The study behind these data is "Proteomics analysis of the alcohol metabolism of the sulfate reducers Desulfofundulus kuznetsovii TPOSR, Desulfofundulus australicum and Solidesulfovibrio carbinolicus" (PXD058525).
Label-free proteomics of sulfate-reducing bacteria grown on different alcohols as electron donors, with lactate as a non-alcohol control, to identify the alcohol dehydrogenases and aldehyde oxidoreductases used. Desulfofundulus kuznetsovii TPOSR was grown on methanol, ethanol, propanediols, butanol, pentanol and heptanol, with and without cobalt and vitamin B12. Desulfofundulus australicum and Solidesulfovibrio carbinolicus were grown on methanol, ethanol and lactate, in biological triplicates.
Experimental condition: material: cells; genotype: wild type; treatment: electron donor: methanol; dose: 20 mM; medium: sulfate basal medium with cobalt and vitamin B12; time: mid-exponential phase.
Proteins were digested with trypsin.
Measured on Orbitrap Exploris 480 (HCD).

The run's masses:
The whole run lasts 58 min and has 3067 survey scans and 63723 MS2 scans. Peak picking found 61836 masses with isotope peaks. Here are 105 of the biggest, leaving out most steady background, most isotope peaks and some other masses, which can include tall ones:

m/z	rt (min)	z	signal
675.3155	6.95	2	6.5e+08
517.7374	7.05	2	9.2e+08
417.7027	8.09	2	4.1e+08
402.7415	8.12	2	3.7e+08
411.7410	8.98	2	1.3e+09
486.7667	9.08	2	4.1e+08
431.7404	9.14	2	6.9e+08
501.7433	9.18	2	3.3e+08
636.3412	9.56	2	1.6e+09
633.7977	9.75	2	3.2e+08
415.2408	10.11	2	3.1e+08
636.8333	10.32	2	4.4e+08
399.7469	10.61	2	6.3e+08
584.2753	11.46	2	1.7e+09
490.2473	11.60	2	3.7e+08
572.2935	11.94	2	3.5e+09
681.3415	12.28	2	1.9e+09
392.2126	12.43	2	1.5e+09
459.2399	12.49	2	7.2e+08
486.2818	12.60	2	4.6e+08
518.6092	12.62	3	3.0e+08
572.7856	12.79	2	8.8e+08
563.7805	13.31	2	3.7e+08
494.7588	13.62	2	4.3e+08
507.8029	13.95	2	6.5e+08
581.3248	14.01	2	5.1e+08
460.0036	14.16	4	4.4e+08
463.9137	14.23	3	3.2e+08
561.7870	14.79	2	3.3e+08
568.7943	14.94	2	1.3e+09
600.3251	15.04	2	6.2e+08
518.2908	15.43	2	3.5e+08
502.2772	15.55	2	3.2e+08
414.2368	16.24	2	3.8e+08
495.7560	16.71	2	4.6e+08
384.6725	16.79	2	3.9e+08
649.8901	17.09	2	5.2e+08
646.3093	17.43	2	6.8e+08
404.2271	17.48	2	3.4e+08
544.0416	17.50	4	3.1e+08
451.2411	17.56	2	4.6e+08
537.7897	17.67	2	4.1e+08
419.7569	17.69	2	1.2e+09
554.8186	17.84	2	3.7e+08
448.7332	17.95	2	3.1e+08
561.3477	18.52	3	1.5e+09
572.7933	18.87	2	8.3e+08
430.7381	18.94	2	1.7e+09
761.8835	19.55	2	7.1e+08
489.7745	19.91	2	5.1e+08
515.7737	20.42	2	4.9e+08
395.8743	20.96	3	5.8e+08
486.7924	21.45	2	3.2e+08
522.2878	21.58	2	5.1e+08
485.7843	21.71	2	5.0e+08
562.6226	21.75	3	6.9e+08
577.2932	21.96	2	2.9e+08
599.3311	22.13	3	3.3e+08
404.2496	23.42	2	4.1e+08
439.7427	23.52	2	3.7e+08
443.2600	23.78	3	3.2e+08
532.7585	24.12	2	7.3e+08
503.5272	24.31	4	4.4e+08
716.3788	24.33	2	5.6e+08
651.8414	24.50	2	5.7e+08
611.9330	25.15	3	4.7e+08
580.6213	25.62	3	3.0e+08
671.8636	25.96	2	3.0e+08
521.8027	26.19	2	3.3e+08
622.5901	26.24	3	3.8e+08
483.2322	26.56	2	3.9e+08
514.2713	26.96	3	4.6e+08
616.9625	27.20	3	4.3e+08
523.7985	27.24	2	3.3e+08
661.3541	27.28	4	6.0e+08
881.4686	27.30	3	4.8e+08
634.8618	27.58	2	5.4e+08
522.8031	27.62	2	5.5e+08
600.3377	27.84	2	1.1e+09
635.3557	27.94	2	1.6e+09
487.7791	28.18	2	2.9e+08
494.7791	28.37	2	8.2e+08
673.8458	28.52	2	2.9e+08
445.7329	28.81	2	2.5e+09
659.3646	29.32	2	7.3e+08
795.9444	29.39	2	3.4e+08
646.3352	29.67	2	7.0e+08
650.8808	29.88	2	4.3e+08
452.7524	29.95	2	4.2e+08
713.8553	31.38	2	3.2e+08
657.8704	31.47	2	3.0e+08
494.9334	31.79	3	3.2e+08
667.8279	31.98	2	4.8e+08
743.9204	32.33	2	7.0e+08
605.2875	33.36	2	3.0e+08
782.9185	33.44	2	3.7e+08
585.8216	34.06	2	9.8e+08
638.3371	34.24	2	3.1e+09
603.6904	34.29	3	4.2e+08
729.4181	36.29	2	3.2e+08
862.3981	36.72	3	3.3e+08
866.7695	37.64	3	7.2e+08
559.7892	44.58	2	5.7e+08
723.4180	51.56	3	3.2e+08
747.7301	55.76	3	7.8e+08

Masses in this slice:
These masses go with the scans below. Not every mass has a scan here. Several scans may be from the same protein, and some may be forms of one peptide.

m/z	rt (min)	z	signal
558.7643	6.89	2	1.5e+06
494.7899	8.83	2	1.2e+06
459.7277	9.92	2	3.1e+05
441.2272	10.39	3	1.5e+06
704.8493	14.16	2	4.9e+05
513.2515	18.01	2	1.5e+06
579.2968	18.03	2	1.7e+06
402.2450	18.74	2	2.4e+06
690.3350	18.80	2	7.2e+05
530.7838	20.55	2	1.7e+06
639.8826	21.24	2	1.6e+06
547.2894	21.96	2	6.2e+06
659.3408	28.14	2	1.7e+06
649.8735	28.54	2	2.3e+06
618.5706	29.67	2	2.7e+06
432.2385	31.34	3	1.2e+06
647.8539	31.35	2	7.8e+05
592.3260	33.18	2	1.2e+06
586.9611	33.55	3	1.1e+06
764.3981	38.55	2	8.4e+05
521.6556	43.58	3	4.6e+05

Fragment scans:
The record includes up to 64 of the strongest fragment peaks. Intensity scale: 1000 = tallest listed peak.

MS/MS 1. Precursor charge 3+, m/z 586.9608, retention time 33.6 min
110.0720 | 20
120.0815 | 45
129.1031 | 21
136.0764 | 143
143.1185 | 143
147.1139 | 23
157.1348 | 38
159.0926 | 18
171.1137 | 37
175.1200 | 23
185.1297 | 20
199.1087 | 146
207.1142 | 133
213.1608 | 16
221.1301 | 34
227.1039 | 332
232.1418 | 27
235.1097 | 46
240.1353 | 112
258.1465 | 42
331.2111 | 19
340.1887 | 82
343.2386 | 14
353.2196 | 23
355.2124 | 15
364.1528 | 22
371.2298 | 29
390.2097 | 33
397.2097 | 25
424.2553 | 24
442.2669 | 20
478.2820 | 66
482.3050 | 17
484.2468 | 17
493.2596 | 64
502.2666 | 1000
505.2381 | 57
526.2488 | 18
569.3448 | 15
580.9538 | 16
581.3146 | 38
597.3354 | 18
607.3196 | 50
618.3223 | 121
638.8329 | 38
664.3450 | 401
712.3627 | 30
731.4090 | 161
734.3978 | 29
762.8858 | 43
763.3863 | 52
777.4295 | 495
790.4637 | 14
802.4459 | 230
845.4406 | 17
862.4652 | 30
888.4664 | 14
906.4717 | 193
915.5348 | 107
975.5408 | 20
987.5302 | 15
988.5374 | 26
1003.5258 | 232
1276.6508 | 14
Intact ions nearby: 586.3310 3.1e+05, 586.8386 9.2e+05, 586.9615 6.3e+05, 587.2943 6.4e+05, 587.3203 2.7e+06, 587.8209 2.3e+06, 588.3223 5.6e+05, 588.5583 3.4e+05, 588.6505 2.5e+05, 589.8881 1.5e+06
Peaks accounted for: 147.1139: y1+ | 355.2124: y3+ | 484.2468: y4+ | 597.3354: y5+ | 734.3978: y6+ | 862.4652: y7+ | 975.5408: y8+ | 581.3146: y9++ | 1276.6508: y10+ | 638.8329: y10++ | 712.3627: y11++ | 762.8858: y12++ | 235.1097: b2+ | 129.1031: y1-H2O+ | 845.4406: y7-NH3+ | 207.1142: a2+ | 580.9538: precursor-H2O+++ | 110.0720: H immonium | 120.0815: F immonium | 136.0764: Y immonium | 159.0926: W immonium | 763.3863: y12++ iso1
Suggested sequence: AYTFDWLQHIEAHK 90%
Source protein: Uncharacterized protein (C3Y92_20475, A0A4P6I691, Solidesulfovibrio carbinolicus)
Apparently also in the isolation window: GIPEIGEFVGR/2 at m/z 587.32, with 171.1137: b2+ | 175.1200: y1+ | 232.1418: y2+ | 331.2111: y3+ | 397.2097: b4+ | 478.2820: y4+ | 607.3196: y5+ | 664.3450: y6+ | 777.4295: y7+ | 906.4717: y8+ | 1003.5258: y9+

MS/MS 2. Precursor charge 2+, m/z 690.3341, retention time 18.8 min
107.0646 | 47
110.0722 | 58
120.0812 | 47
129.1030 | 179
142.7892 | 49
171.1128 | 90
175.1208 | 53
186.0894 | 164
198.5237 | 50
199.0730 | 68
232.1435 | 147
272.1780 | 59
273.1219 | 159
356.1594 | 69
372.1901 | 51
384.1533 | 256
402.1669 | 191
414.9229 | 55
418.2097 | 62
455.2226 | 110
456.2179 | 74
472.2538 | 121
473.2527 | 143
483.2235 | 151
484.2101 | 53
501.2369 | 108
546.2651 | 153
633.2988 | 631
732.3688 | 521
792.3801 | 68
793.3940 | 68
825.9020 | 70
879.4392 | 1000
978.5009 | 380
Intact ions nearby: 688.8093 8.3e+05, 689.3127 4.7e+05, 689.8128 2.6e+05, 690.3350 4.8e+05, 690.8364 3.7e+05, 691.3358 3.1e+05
Peaks accounted for: 175.1208: y1+ | 232.1435: y2+ | 418.2097: y4+ | 546.2651: y6+ | 633.2988: y7+ | 732.3688: y8+ | 879.4392: y9+ | 978.5009: y10+ | 402.1669: b4+ | 501.2369: b5+ | 199.0730: b2-H2O+ | 384.1533: b4-H2O+ | 483.2235: b5-H2O+ | 484.2101: b5-NH3+ | 186.0894: internal GQ | 273.1219: internal SGQ | 372.1901: internal SGQV | 120.0812: F immonium
Suggested sequence: ESGQVFVSGAADGR 99%
Source protein: histidine kinase (C3Y92_13130, A0A4P6HLQ6, Solidesulfovibrio carbinolicus)

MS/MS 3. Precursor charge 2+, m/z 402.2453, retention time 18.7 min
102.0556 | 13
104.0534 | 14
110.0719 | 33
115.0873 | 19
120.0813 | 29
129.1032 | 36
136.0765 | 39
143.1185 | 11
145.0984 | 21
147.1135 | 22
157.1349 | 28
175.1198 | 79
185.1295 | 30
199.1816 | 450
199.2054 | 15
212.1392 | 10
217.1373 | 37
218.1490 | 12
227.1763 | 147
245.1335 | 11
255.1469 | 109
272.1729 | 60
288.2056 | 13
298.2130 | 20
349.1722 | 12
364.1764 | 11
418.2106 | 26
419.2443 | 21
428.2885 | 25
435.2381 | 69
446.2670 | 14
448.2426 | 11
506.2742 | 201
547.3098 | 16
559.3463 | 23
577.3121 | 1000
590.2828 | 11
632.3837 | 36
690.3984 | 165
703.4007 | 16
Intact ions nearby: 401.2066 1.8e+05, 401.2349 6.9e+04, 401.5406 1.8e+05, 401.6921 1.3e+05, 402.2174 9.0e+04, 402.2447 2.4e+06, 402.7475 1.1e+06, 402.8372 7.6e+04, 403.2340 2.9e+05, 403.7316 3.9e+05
Peaks accounted for: 175.1198: y1+ | 272.1729: y2+ | 435.2381: y3+ | 506.2742: y4+ | 577.3121: y5+ | 690.3984: y6+ | 227.1763: b2+ | 298.2130: b3+ | 255.1469: y2-NH3+ | 418.2106: y3-NH3+ | 199.1816: a2+ | 157.1349: internal LA-CO | 185.1295: internal LA | 136.0765: Y immonium
Suggested sequence: LLAAYPR 99%
Source protein: histidine kinase (C3Y92_13130, A0A4P6HLQ6, Solidesulfovibrio carbinolicus)

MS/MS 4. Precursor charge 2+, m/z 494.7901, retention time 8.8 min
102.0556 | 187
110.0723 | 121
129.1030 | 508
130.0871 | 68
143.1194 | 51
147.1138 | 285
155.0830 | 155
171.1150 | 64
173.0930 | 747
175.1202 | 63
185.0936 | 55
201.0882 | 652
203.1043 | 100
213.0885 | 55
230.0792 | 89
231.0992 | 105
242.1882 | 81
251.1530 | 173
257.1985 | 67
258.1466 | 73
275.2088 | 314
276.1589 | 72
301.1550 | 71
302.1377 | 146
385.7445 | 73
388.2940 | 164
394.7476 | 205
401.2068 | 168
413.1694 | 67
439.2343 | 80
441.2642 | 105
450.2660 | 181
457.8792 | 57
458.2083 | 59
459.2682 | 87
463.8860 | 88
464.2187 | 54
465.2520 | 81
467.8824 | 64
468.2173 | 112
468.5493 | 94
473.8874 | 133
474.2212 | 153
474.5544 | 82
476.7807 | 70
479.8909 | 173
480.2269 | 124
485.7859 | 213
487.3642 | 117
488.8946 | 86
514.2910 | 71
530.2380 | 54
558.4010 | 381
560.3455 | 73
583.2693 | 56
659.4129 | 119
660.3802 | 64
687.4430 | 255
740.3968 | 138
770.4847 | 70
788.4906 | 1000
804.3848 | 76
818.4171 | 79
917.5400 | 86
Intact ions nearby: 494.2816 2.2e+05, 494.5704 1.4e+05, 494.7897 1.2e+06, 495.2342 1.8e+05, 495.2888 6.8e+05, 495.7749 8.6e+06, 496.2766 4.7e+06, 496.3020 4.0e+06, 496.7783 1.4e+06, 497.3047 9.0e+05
Peaks accounted for: 147.1138: y1+ | 275.2088: y2+ | 388.2940: y3+ | 487.3642: y4+ | 558.4010: y5+ | 687.4430: y6+ | 788.4906: y7+ | 394.7476: y7++ | 917.5400: y8+ | 459.2682: y8++ | 201.0882: b2+ | 302.1377: b3+ | 129.1030: y1-H2O+ | 130.0871: y1-NH3+ | 257.1985: y2-H2O+ | 770.4847: y7-H2O+ | 385.7445: y7-H2O++ | 450.2660: y8-H2O++ | 413.1694: b4-H2O+ | 583.2693: b6-H2O+ | 173.0930: a2+ | 485.7859: precursor-H2O++ | 143.1194: internal AV-CO | 171.1150: internal AV | 203.1043: internal ET-CO | 213.0885: internal ET-H2O | 231.0992: internal ET | 242.1882: internal IK | 401.2068: internal TEAV | 102.0556: E immonium
Suggested sequence: AETEAVIKK 99%
Source protein: histidine kinase (C3Y92_13130, A0A4P6HLQ6, Solidesulfovibrio carbinolicus)

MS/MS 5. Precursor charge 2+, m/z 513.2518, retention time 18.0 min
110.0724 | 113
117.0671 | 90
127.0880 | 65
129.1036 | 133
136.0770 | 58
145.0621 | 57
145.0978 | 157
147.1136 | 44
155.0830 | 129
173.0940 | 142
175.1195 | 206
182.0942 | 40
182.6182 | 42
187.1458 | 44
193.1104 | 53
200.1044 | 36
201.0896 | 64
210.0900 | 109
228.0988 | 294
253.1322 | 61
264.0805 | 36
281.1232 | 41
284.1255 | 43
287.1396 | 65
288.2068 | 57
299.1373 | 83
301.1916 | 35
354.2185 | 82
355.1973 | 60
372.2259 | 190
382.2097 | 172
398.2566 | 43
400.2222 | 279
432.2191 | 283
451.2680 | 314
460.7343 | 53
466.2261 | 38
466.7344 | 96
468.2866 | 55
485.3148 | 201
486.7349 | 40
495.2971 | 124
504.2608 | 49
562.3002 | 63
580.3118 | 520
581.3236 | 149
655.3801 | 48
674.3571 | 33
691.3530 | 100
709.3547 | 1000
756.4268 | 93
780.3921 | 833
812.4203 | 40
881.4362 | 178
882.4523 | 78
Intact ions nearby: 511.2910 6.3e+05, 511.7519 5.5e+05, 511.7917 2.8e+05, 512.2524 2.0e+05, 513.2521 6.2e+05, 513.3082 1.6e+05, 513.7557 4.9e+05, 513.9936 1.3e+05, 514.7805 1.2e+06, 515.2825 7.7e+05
Peaks accounted for: 175.1195: y1+ | 288.2068: y2+ | 451.2680: y3+ | 580.3118: y4+ | 709.3547: y5+ | 780.3921: y6+ | 881.4362: y7+ | 145.0621: b2+ | 562.3002: y4-H2O+ | 432.2191: y7-H2O++ | 228.0988: b3-H2O+ | 299.1373: b4-H2O+ | 117.0671: a2+ | 145.0978: internal TA-CO | 155.0830: internal TA-H2O | 173.0940: internal TA | 201.0896: internal AE | 136.0770: Y immonium
Suggested sequence: GSTAEEYLR 99%
Source protein: histidine kinase (C3Y92_13130, A0A4P6HLQ6, Solidesulfovibrio carbinolicus)

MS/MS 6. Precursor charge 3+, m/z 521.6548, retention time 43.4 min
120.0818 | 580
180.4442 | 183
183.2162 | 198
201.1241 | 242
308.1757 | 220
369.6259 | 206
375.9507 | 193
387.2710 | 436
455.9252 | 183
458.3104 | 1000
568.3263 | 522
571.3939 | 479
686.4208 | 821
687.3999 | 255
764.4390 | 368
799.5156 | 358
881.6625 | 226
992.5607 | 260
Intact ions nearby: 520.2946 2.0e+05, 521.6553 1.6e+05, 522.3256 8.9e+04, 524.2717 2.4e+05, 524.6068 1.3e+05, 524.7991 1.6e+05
Peaks accounted for: 387.2710: y3+ | 458.3104: y4+ | 571.3939: y5+ | 686.4208: y6+ | 568.3263: b5+ | 992.5607: b9+ | 120.0818: F immonium
Suggested sequence: FLGHLPVLDLAVLR 90%
Source protein: Uncharacterized protein (C3Y92_20475, A0A4P6I691, Solidesulfovibrio carbinolicus)

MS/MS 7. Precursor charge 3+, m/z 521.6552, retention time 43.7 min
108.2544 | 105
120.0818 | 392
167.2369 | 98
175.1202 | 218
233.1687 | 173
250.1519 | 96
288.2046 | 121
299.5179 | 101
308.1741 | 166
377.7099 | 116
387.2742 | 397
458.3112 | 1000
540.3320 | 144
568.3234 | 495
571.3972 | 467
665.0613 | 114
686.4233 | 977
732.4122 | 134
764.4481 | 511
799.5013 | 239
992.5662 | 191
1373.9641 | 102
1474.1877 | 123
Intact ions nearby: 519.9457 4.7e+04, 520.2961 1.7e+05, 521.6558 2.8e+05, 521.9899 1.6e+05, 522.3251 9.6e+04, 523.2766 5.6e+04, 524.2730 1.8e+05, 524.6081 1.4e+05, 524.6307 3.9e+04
The same precursor as scan 6 and at about the same time. Recurring here: that scan's b5+, b9+, y3+, y4+, y5+ and y6+.
Peaks accounted for: 175.1202: y1+ | 288.2046: y2+ | 387.2742: y3+ | 458.3112: y4+ | 571.3972: y5+ | 686.4233: y6+ | 799.5013: y7+ | 568.3234: b5+ | 764.4481: b7+ | 992.5662: b9+ | 233.1687: a2+ | 540.3320: a5+ | 308.1741: internal LGH | 120.0818: F immonium
Suggested sequence: FLGHLPVLDLAVLR 99%
Source protein: Uncharacterized protein (C3Y92_20475, A0A4P6I691, Solidesulfovibrio carbinolicus)

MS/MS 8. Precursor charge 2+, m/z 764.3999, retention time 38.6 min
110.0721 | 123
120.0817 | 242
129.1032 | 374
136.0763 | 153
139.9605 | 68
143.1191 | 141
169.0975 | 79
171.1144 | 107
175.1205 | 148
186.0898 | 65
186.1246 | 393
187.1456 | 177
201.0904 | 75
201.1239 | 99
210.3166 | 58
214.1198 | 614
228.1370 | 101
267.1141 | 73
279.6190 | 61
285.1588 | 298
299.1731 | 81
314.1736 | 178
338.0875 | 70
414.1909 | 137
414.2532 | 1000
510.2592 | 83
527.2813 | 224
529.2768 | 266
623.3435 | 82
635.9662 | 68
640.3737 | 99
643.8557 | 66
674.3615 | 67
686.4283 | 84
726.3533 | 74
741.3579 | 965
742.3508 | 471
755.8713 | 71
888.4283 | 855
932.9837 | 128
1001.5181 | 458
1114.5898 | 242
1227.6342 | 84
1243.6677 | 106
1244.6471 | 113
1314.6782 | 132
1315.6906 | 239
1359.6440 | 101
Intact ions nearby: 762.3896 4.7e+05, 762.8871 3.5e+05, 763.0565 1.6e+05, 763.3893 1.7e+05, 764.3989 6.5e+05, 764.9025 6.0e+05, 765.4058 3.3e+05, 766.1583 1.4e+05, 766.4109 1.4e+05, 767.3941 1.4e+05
Peaks accounted for: 175.1205: y1+ | 414.2532: y4+ | 529.2768: y5+ | 741.3579: y7+ | 888.4283: y8+ | 1001.5181: y9+ | 1114.5898: y10+ | 1314.6782: y12+ | 214.1198: b2+ | 285.1588: b3+ | 527.2813: b5+ | 640.3737: b6+ | 510.2592: b5-NH3+ | 623.3435: b6-NH3+ | 186.1246: a2+ | 755.8713: precursor-NH3++ | 143.1191: internal VA-CO | 169.0975: internal PA | 171.1144: internal VA | 201.0904: internal AE | 314.1736: internal AEL | 120.0817: F immonium
Suggested sequence: NVAELLFPDDPAAR 99%
Source protein: histidine kinase (C3Y92_13130, A0A4P6HLQ6, Solidesulfovibrio carbinolicus)

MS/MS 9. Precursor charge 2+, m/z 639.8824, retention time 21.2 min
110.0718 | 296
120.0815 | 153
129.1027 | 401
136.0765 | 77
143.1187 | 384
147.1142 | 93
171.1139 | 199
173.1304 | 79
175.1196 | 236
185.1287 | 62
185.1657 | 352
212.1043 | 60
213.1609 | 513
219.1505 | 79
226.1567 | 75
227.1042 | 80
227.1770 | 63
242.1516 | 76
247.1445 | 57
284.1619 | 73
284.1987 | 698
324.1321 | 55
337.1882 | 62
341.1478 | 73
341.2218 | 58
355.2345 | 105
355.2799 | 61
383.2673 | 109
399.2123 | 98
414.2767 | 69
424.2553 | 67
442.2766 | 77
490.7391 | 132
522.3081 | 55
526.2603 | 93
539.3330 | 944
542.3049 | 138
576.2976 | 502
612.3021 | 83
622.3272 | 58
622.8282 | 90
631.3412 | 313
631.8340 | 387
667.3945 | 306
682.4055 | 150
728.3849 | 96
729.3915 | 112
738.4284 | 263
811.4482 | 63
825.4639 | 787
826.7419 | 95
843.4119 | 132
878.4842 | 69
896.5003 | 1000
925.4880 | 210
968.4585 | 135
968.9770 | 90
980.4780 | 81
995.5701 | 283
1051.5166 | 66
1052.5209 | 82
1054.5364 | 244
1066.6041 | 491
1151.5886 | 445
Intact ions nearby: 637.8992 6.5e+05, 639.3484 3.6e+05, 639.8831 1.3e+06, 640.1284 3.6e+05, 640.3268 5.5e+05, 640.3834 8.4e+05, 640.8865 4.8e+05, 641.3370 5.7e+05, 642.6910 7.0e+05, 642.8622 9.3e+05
Peaks accounted for: 175.1196: y1+ | 442.2766: y4+ | 539.3330: y5+ | 667.3945: y6+ | 738.4284: y7+ | 825.4639: y8+ | 896.5003: y9+ | 995.5701: y10+ | 1066.6041: y11+ | 213.1609: b2+ | 284.1987: b3+ | 383.2673: b4+ | 522.3081: y5-NH3+ | 878.4842: y9-H2O+ | 185.1657: a2+ | 143.1187: internal AV-CO | 171.1139: internal AV | 185.1287: internal LA | 242.1516: internal AVA | 355.2345: internal LAVA
Suggested sequence: VLAVASAQPPAVR 99%
Source protein: Uncharacterized protein (C3Y92_20475, A0A4P6I691, Solidesulfovibrio carbinolicus)

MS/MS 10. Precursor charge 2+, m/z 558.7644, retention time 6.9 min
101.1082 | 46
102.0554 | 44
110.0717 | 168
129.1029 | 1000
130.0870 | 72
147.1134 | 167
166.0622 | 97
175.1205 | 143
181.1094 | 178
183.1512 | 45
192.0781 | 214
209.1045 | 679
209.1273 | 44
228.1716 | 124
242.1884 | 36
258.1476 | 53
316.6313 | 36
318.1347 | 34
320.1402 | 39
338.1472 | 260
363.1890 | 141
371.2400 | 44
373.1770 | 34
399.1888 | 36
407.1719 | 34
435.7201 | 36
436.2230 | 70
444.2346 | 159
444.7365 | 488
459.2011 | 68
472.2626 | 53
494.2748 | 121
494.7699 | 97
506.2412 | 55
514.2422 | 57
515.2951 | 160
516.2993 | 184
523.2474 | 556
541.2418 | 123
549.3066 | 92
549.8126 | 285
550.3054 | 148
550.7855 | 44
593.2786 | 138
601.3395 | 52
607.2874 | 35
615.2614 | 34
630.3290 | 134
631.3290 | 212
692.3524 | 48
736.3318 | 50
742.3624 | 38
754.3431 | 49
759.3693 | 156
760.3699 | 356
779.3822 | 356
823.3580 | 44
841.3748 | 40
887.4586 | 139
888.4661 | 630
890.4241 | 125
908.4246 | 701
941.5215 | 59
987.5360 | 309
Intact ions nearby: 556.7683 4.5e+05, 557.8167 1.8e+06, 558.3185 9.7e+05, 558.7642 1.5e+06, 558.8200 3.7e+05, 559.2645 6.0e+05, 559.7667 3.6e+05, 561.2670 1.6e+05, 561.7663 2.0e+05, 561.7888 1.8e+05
Peaks accounted for: 147.1134: y1+ | 363.1890: y3+ | 593.2786: y5+ | 692.3524: y6+ | 779.3822: y7+ | 908.4246: y8+ | 523.2474: y9++ | 209.1045: b2+ | 338.1472: b3+ | 754.3431: b7+ | 841.3748: b8+ | 129.1029: y1-H2O+ | 130.0870: y1-NH3+ | 258.1476: y2-H2O+ | 514.2422: y9-H2O++ | 320.1402: b3-H2O+ | 407.1719: b4-H2O+ | 506.2412: b5-H2O+ | 607.2874: b6-H2O+ | 736.3318: b7-H2O+ | 823.3580: b8-H2O+ | 181.1094: a2+ | 101.1082: K immonium | 102.0554: E immonium | 110.0717: H immonium
Suggested sequence: AHESVTESEK 99%
Source protein: histidine kinase (C3Y92_13130, A0A4P6HLQ6, Solidesulfovibrio carbinolicus)
Apparently also in the isolation window: KVKEDGSPVR/2 at m/z 557.82, with 175.1205: y1+ | 228.1716: b2+ | 371.2400: y3+ | 515.2951: y5+ | 759.3693: y7+ | 887.4586: y8+

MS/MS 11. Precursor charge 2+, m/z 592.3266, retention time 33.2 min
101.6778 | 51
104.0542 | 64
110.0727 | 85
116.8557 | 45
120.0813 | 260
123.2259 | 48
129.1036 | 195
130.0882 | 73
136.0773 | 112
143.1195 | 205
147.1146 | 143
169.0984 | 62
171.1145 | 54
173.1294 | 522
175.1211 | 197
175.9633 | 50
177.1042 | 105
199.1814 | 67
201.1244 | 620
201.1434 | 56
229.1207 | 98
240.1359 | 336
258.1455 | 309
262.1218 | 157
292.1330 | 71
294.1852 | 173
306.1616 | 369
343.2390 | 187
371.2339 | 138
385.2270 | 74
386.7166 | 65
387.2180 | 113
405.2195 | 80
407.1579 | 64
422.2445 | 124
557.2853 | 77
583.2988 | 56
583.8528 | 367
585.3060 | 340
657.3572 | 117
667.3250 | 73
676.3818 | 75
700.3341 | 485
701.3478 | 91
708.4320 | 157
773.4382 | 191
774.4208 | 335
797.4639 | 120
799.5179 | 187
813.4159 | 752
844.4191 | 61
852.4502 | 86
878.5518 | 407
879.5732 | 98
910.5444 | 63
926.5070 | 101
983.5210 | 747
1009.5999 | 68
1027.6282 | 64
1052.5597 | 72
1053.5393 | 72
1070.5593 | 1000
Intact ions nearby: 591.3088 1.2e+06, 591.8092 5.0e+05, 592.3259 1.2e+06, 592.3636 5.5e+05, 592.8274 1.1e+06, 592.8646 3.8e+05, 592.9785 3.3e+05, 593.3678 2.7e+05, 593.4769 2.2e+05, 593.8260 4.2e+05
Peaks accounted for: 147.1146: y1+ | 294.1852: y2+ | 422.2445: y3+ | 585.3060: y4+ | 700.3341: y5+ | 813.4159: y6+ | 926.5070: y7+ | 983.5210: y8+ | 1070.5593: y9+ | 201.1244: b2+ | 258.1455: b3+ | 371.2339: b4+ | 129.1036: y1-H2O+ | 130.0882: y1-NH3+ | 405.2195: y3-NH3+ | 1052.5597: y9-H2O+ | 1053.5393: y9-NH3+ | 240.1359: b3-H2O+ | 173.1294: a2+ | 343.2390: a4+ | 143.1195: internal GL-CO | 171.1145: internal GL | 229.1207: internal LD | 292.1330: internal YQ | 407.1579: internal DYQ | 120.0813: F immonium | 136.0773: Y immonium
Suggested sequence: ISGLLDYQFK 99%
Source protein: histidine kinase (C3Y92_13130, A0A4P6HLQ6, Solidesulfovibrio carbinolicus)

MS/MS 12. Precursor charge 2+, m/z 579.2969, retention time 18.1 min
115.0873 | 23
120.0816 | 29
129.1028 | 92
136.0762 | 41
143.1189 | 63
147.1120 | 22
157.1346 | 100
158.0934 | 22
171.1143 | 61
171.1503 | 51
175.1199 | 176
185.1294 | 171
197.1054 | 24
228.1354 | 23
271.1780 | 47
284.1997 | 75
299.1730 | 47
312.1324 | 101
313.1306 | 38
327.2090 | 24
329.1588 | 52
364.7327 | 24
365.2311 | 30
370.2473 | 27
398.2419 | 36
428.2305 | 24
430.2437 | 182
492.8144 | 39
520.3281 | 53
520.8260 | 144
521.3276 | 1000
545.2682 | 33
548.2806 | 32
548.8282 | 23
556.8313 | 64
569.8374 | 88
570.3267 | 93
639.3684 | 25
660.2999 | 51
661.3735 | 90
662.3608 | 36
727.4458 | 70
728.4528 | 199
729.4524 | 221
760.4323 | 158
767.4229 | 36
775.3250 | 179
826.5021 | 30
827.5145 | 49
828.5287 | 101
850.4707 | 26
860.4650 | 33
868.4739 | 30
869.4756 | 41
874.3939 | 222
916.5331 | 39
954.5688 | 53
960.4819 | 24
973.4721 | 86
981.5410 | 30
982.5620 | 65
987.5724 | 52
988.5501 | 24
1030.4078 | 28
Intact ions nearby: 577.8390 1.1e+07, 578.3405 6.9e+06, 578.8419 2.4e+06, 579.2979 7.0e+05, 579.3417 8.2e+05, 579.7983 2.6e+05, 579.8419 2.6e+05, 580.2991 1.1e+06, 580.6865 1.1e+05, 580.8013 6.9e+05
Peaks accounted for: 175.1199: y1+ | 430.2437: y4+ | 545.2682: y5+ | 660.2999: y6+ | 775.3250: y7+ | 874.3939: y8+ | 973.4721: y9+ | 185.1294: b2+ | 284.1997: b3+ | 158.0934: y1-NH3+ | 157.1346: a2+
Suggested sequence: ALVVDDDPASR 99%
Source protein: Response regulator (C3Y92_12540, A0A4P6HRS0, Solidesulfovibrio carbinolicus)
Apparently also in the isolation window: VAAGVVITNASR/2 at m/z 579.34, with 171.1143: b2+ | 299.1730: b4+ | 398.2419: b5+ | 548.2806: y5+ | 760.4323: y7+

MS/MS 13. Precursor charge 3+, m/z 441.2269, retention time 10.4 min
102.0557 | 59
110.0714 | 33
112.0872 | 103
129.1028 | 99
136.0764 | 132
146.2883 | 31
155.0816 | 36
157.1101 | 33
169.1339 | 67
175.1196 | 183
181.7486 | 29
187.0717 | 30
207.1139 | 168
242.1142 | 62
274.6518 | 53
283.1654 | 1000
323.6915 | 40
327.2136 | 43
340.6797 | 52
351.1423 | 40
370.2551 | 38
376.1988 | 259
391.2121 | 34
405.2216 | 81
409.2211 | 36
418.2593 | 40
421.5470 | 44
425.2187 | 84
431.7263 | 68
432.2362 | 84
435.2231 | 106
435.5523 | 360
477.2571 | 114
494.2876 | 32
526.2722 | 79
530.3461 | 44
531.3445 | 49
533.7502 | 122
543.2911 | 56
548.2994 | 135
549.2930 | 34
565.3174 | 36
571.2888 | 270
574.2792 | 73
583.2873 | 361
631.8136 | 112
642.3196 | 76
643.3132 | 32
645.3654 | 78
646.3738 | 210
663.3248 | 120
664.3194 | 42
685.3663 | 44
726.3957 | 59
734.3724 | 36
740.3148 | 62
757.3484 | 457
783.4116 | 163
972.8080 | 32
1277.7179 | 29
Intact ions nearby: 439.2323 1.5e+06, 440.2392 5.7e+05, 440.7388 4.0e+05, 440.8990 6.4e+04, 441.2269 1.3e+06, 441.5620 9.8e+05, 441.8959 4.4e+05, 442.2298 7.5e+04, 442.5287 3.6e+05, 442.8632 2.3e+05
Peaks accounted for: 175.1196: y1+ | 494.2876: y3+ | 565.3174: y4+ | 283.1654: y4++ | 340.6797: y5++ | 376.1988: y6++ | 533.7502: y9++ | 583.2873: y10++ | 327.2136: b3+ | 571.2888: b5+ | 642.3196: b6+ | 757.3484: b7+ | 574.2792: b10++ | 157.1101: y1-H2O+ | 477.2571: y3-NH3+ | 548.2994: y4-NH3+ | 274.6518: y4-NH3++ | 663.3248: y5-NH3+ | 734.3724: y6-NH3+ | 425.2187: b4-NH3+ | 740.3148: b7-NH3+ | 543.2911: a5+ | 435.2231: precursor-H2O+++ | 435.5523: precursor-NH3+++ | 187.0717: internal AD | 391.2121: internal AYR | 102.0557: E immonium | 112.0872: R-NH3 immonium | 136.0764: Y immonium
Suggested sequence: RVADEADAYRR 99%
Source protein: histidine kinase (C3Y92_13130, A0A4P6HLQ6, Solidesulfovibrio carbinolicus)

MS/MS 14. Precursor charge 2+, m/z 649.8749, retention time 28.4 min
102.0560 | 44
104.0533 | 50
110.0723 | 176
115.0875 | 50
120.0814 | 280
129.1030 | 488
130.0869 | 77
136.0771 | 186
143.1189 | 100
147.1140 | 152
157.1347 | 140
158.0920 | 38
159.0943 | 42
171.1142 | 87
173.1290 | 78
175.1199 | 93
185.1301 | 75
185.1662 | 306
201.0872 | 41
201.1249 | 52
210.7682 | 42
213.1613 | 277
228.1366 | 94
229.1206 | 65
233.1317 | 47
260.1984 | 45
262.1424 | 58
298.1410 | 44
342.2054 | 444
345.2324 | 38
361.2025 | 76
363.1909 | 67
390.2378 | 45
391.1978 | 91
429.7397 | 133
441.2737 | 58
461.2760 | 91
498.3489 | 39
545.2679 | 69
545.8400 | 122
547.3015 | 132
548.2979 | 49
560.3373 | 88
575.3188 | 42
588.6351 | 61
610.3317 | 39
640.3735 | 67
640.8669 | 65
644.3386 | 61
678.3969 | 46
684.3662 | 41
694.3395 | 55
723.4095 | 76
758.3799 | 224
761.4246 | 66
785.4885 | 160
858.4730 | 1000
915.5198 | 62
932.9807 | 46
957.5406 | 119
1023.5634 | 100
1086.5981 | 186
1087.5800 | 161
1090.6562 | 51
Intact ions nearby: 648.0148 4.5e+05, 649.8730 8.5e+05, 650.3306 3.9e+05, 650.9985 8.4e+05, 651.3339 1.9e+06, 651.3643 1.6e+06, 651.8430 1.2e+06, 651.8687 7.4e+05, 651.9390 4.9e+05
Peaks accounted for: 175.1199: y1+ | 575.3188: y5+ | 761.4246: y7+ | 858.4730: y8+ | 429.7397: y8++ | 957.5406: y9+ | 1086.5981: y10+ | 213.1613: b2+ | 342.2054: b3+ | 441.2737: b4+ | 158.0920: y1-NH3+ | 185.1662: a2+ | 640.8669: precursor-H2O++ | 102.0560: E immonium
Suggested sequence: LVEVPSVTEGLR 99%
Source protein: histidine kinase (C3Y92_13130, A0A4P6HLQ6, Solidesulfovibrio carbinolicus)

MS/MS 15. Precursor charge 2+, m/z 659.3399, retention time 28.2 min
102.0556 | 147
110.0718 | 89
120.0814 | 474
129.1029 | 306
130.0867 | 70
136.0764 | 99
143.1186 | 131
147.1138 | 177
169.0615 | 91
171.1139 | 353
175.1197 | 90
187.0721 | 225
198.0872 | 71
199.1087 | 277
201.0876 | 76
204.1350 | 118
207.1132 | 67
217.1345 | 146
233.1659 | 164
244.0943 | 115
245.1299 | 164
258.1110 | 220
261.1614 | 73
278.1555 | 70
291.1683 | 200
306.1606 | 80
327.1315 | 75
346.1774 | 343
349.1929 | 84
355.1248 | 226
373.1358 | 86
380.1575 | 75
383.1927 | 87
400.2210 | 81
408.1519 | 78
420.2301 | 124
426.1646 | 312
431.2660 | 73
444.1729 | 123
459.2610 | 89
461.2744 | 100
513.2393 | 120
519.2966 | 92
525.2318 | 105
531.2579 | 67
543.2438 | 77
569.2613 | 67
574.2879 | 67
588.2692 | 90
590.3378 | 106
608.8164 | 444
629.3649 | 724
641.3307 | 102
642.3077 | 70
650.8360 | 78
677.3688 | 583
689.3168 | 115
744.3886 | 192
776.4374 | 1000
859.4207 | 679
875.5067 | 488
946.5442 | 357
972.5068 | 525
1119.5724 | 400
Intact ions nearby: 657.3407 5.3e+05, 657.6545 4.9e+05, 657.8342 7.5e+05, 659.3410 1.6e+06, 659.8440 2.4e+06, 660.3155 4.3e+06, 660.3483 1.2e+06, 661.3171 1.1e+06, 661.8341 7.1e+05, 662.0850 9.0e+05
Peaks accounted for: 147.1138: y1+ | 204.1350: y2+ | 291.1683: y3+ | 461.2744: y5+ | 629.3649: y7+ | 744.3886: y8+ | 859.4207: y9+ | 972.5068: y10+ | 1119.5724: y11+ | 608.8164: y12++ | 199.1087: b2+ | 346.1774: b3+ | 459.2610: b4+ | 574.2879: b5+ | 689.3168: b6+ | 129.1029: y1-H2O+ | 130.0867: y1-NH3+ | 171.1139: a2+ | 431.2660: a4+ | 217.1345: internal PF-CO | 233.1659: internal FI-CO | 245.1299: internal PF | 261.1614: internal FI | 588.2692: internal PFIDD | 120.0814: F immonium
Suggested sequence: TPFIDDPAGLSGK 99%
Source protein: histidine kinase (C3Y92_13130, A0A4P6HLQ6, Solidesulfovibrio carbinolicus)

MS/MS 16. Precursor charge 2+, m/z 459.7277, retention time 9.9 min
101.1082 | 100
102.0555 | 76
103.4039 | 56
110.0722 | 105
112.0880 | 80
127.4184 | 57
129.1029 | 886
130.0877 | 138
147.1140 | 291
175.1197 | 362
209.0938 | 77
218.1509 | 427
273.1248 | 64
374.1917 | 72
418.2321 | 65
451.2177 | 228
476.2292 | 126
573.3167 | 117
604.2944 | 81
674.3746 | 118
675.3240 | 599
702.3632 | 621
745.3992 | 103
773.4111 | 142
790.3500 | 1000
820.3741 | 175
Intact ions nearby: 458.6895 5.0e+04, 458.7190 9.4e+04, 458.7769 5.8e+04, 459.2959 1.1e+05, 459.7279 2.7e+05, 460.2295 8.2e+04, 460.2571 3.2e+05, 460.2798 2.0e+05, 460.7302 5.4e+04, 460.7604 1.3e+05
Peaks accounted for: 175.1197: y1+ | 476.2292: y3+ | 604.2944: y4+ | 675.3240: y5+ | 790.3500: y6+ | 273.1248: y2-NH3+ | 101.1082: a1+ | 451.2177: precursor-NH3++ | 112.0880: R-NH3 immonium
Suggested sequence: KDAQWDR 99%
Source protein: Uncharacterized protein (C3Y92_20475, A0A4P6I691, Solidesulfovibrio carbinolicus)

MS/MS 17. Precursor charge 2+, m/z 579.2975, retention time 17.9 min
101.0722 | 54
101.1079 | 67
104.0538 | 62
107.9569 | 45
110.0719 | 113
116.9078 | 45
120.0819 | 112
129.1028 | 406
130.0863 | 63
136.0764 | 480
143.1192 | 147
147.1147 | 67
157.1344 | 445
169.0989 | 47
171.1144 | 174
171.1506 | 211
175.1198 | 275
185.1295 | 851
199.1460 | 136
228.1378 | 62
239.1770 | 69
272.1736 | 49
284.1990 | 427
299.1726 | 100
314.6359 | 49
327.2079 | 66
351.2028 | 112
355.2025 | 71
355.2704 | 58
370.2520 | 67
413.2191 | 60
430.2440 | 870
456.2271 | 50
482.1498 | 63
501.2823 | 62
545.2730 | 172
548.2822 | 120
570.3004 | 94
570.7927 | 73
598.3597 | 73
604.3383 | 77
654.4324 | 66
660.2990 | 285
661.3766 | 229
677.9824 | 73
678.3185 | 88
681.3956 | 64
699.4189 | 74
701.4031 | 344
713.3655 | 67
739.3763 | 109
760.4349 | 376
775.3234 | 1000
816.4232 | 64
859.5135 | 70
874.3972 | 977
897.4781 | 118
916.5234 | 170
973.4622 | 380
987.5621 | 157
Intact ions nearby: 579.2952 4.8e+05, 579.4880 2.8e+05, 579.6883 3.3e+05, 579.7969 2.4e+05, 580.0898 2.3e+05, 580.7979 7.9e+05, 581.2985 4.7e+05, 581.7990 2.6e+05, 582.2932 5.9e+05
Same precursor as scan 12 and at about the same time. Shared peaks include scan 12's b3+, y1+, y4+, y5+, y6+, y7+, y8+ and y9+.
Peaks accounted for: 175.1198: y1+ | 430.2440: y4+ | 545.2730: y5+ | 660.2990: y6+ | 775.3234: y7+ | 874.3972: y8+ | 973.4622: y9+ | 185.1295: b2+ | 284.1990: b3+ | 413.2191: y4-NH3+ | 157.1344: a2+ | 169.0989: internal PA | 171.1506: internal VV-CO | 199.1460: internal VV
Suggested sequence: ALVVDDDPASR 99%
Source protein: Response regulator (C3Y92_12540, A0A4P6HRS0, Solidesulfovibrio carbinolicus)
Apparently also in the isolation window: VAAGVVITNASR/2 at m/z 579.34, with 171.1144: b2+ | 299.1726: b4+ | 548.2822: y5+ | 760.4349: y7+ | 916.5234: y9+ | 987.5621: y10+

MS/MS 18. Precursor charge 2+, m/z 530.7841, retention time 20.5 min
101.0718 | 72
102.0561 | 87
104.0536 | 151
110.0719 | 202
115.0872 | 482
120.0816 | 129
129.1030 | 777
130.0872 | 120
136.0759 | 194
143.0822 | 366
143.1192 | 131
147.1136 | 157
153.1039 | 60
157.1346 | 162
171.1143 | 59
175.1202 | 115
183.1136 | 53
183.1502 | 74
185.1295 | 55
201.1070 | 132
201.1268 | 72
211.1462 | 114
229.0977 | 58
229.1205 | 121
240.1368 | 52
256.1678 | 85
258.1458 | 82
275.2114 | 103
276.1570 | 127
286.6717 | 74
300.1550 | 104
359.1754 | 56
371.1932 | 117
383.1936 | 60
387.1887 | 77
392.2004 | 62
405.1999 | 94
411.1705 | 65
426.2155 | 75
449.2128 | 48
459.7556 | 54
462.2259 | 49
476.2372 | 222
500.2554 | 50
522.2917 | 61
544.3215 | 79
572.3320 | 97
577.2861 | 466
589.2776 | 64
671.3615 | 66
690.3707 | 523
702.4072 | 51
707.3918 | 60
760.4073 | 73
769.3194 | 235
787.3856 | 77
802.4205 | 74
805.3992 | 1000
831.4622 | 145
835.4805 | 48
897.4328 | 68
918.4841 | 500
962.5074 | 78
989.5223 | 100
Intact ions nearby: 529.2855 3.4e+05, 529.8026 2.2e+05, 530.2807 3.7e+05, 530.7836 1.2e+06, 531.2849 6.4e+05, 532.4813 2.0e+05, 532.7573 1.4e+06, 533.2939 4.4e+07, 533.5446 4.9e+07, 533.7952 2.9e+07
Peaks accounted for: 147.1136: y1+ | 276.1570: y2+ | 405.1999: y3+ | 476.2372: y4+ | 577.2861: y5+ | 690.3707: y6+ | 805.3992: y7+ | 918.4841: y8+ | 989.5223: y9+ | 143.0822: b2+ | 256.1678: b3+ | 371.1932: b4+ | 129.1030: y1-H2O+ | 130.0872: y1-NH3+ | 258.1458: y2-H2O+ | 387.1887: y3-H2O+ | 787.3856: y7-H2O+ | 115.0872: a2+ | 157.1346: internal AL-CO | 185.1295: internal AL | 229.1205: internal LD | 300.1550: internal ALD | 102.0561: E immonium
Suggested sequence: AALDLTAEEK 99%
Source protein: histidine kinase (C3Y92_13130, A0A4P6HLQ6, Solidesulfovibrio carbinolicus)

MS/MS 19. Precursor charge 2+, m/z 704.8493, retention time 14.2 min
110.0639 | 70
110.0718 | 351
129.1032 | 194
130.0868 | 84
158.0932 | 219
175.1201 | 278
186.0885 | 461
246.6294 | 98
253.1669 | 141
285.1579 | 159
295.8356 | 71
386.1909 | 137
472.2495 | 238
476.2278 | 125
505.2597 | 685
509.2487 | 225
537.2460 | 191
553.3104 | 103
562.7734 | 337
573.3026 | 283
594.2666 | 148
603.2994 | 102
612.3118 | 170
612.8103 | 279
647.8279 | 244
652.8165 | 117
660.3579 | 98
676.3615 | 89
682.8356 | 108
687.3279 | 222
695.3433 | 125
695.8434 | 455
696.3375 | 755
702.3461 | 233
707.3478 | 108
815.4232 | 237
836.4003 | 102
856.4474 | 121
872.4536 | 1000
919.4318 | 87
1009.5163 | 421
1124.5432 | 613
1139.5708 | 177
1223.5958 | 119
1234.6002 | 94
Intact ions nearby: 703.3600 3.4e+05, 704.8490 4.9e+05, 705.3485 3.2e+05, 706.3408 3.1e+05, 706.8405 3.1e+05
Peaks accounted for: 175.1201: y1+ | 472.2495: y4+ | 573.3026: y5+ | 702.3461: y6+ | 815.4232: y7+ | 872.4536: y8+ | 1009.5163: y9+ | 505.2597: y9++ | 1124.5432: y10+ | 562.7734: y10++ | 612.3118: y11++ | 647.8279: y12++ | 186.0885: b2+ | 285.1579: b3+ | 537.2460: b5+ | 594.2666: b6+ | 707.3478: b7+ | 836.4003: b8+ | 603.2994: y11-H2O++ | 919.4318: b9-H2O+ | 158.0932: a2+ | 509.2487: a5+ | 695.8434: precursor-H2O++ | 696.3375: precursor-NH3++ | 110.0718: H immonium
Suggested sequence: NAVDHGLETPAER 99%
Source protein: histidine kinase (C3Y92_13130, A0A4P6HLQ6, Solidesulfovibrio carbinolicus)

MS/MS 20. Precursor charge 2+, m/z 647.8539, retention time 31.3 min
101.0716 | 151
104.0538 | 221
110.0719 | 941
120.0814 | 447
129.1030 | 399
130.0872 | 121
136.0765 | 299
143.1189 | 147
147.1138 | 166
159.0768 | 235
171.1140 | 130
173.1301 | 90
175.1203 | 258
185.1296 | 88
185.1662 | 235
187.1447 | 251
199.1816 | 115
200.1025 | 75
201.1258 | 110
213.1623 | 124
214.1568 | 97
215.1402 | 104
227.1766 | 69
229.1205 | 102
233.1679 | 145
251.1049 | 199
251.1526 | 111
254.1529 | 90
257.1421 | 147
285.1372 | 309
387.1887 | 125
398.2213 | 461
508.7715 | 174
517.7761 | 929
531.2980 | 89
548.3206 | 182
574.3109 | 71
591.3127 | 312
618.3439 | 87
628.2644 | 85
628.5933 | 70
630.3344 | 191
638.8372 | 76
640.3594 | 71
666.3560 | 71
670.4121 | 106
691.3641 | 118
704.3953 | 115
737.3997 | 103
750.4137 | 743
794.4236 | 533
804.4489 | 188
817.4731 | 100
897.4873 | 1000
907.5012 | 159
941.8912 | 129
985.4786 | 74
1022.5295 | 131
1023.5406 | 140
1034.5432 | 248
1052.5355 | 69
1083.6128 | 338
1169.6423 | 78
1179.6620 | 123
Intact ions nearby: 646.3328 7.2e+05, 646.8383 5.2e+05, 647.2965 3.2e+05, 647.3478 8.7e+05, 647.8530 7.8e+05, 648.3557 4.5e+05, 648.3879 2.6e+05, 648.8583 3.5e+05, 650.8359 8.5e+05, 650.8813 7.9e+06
Peaks accounted for: 175.1203: y1+ | 548.3206: y4+ | 750.4137: y6+ | 897.4873: y7+ | 1034.5432: y8+ | 517.7761: y8++ | 574.3109: y9++ | 398.2213: b3+ | 531.2980: y4-NH3+ | 508.7715: y8-H2O++ | 233.1679: a2+ | 638.8372: precursor-H2O++ | 251.1526: internal LH | 257.1421: internal HF-CO | 285.1372: internal HF | 110.0719: H immonium | 120.0814: F immonium | 136.0765: Y immonium
Suggested sequence: FLHFTTPYLR 99%
Source protein: histidine kinase (C3Y92_13130, A0A4P6HLQ6, Solidesulfovibrio carbinolicus)

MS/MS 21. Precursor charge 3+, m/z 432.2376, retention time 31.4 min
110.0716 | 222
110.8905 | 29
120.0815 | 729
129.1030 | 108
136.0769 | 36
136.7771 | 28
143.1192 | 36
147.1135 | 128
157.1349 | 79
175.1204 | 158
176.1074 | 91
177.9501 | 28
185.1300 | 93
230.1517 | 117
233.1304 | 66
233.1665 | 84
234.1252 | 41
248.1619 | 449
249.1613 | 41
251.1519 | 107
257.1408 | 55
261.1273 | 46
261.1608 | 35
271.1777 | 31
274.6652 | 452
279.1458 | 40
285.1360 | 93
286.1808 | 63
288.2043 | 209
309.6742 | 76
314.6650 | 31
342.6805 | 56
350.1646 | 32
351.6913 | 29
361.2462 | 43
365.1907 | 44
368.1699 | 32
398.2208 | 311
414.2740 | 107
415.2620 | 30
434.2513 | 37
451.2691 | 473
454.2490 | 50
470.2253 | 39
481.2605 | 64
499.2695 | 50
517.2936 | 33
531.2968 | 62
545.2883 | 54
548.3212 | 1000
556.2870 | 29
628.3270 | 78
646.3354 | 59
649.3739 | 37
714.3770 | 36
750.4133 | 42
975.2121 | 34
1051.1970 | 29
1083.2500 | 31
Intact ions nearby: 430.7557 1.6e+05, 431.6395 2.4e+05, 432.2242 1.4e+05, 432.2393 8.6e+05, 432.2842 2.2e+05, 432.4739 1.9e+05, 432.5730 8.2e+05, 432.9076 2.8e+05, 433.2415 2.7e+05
The same neutral mass as scan 20, in a different charge state and at about the same time. Shared peaks include scan 20's b3+, y1+, y4+ and y6+.
Peaks accounted for: 175.1204: y1+ | 288.2043: y2+ | 451.2691: y3+ | 548.3212: y4+ | 274.6652: y4++ | 649.3739: y5+ | 750.4133: y6+ | 261.1608: b2+ | 398.2208: b3+ | 545.2883: b4+ | 646.3354: b5+ | 271.1777: y2-NH3+ | 531.2968: y4-NH3+ | 628.3270: b5-H2O+ | 314.6650: b5-H2O++ | 365.1907: b6-H2O++ | 233.1665: a2+ | 517.2936: a4+ | 251.1519: internal LH | 257.1408: internal HF-CO | 285.1360: internal HF | 499.2695: internal LHFT | 110.0716: H immonium | 120.0815: F immonium | 136.0769: Y immonium
Suggested sequence: FLHFTTPYLR 99%
Source protein: histidine kinase (C3Y92_13130, A0A4P6HLQ6, Solidesulfovibrio carbinolicus)

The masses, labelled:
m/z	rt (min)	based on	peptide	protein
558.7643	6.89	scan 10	AHESVTESEK	histidine kinase (A0A4P6HLQ6)
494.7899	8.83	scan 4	AETEAVIKK	histidine kinase (A0A4P6HLQ6)
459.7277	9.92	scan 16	KDAQWDR	Uncharacterized protein (A0A4P6I691)
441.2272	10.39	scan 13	RVADEADAYRR	histidine kinase (A0A4P6HLQ6)
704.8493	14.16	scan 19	NAVDHGLETPAER	histidine kinase (A0A4P6HLQ6)
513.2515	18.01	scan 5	GSTAEEYLR	histidine kinase (A0A4P6HLQ6)
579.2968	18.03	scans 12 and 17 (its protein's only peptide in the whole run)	ALVVDDDPASR	Response regulator (A0A4P6HRS0) (rests on one peptide)
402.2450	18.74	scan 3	LLAAYPR	histidine kinase (A0A4P6HLQ6)
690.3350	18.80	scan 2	ESGQVFVSGAADGR	histidine kinase (A0A4P6HLQ6)
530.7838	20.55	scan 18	AALDLTAEEK	histidine kinase (A0A4P6HLQ6)
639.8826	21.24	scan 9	VLAVASAQPPAVR	Uncharacterized protein (A0A4P6I691)
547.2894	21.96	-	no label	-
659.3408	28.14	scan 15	TPFIDDPAGLSGK	histidine kinase (A0A4P6HLQ6)
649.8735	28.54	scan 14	LVEVPSVTEGLR	histidine kinase (A0A4P6HLQ6)
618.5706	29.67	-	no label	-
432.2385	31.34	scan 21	FLHFTTPYLR	histidine kinase (A0A4P6HLQ6)
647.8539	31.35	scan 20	FLHFTTPYLR	histidine kinase (A0A4P6HLQ6)
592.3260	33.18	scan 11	ISGLLDYQFK	histidine kinase (A0A4P6HLQ6)
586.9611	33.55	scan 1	AYTFDWLQHIEAHK	Uncharacterized protein (A0A4P6I691)
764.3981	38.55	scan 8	NVAELLFPDDPAAR	histidine kinase (A0A4P6HLQ6)
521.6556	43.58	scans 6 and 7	FLGHLPVLDLAVLR	Uncharacterized protein (A0A4P6I691)

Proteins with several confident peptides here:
- Scans 1, 6, 7, 9 and 16: 4 peptides of Uncharacterized protein (C3Y92_20475, A0A4P6I691, Solidesulfovibrio carbinolicus). These scans cover residues 7-13, 409-422, 585-598 and 657-669 of its 797 residues.
- Scans 2, 3, 4, 5, 8, 10, 11, 13, 14, 15, 18, 19, 20 and 21: 13 peptides of histidine kinase (C3Y92_13130, A0A4P6HLQ6, Solidesulfovibrio carbinolicus). These scans cover residues 37-46, 168-176, 226-235, 254-263, 388-397, 408-420, 443-454, 520-528, 625-638, 647-657, 736-749, 882-888 and 931-943 of its 1066 residues.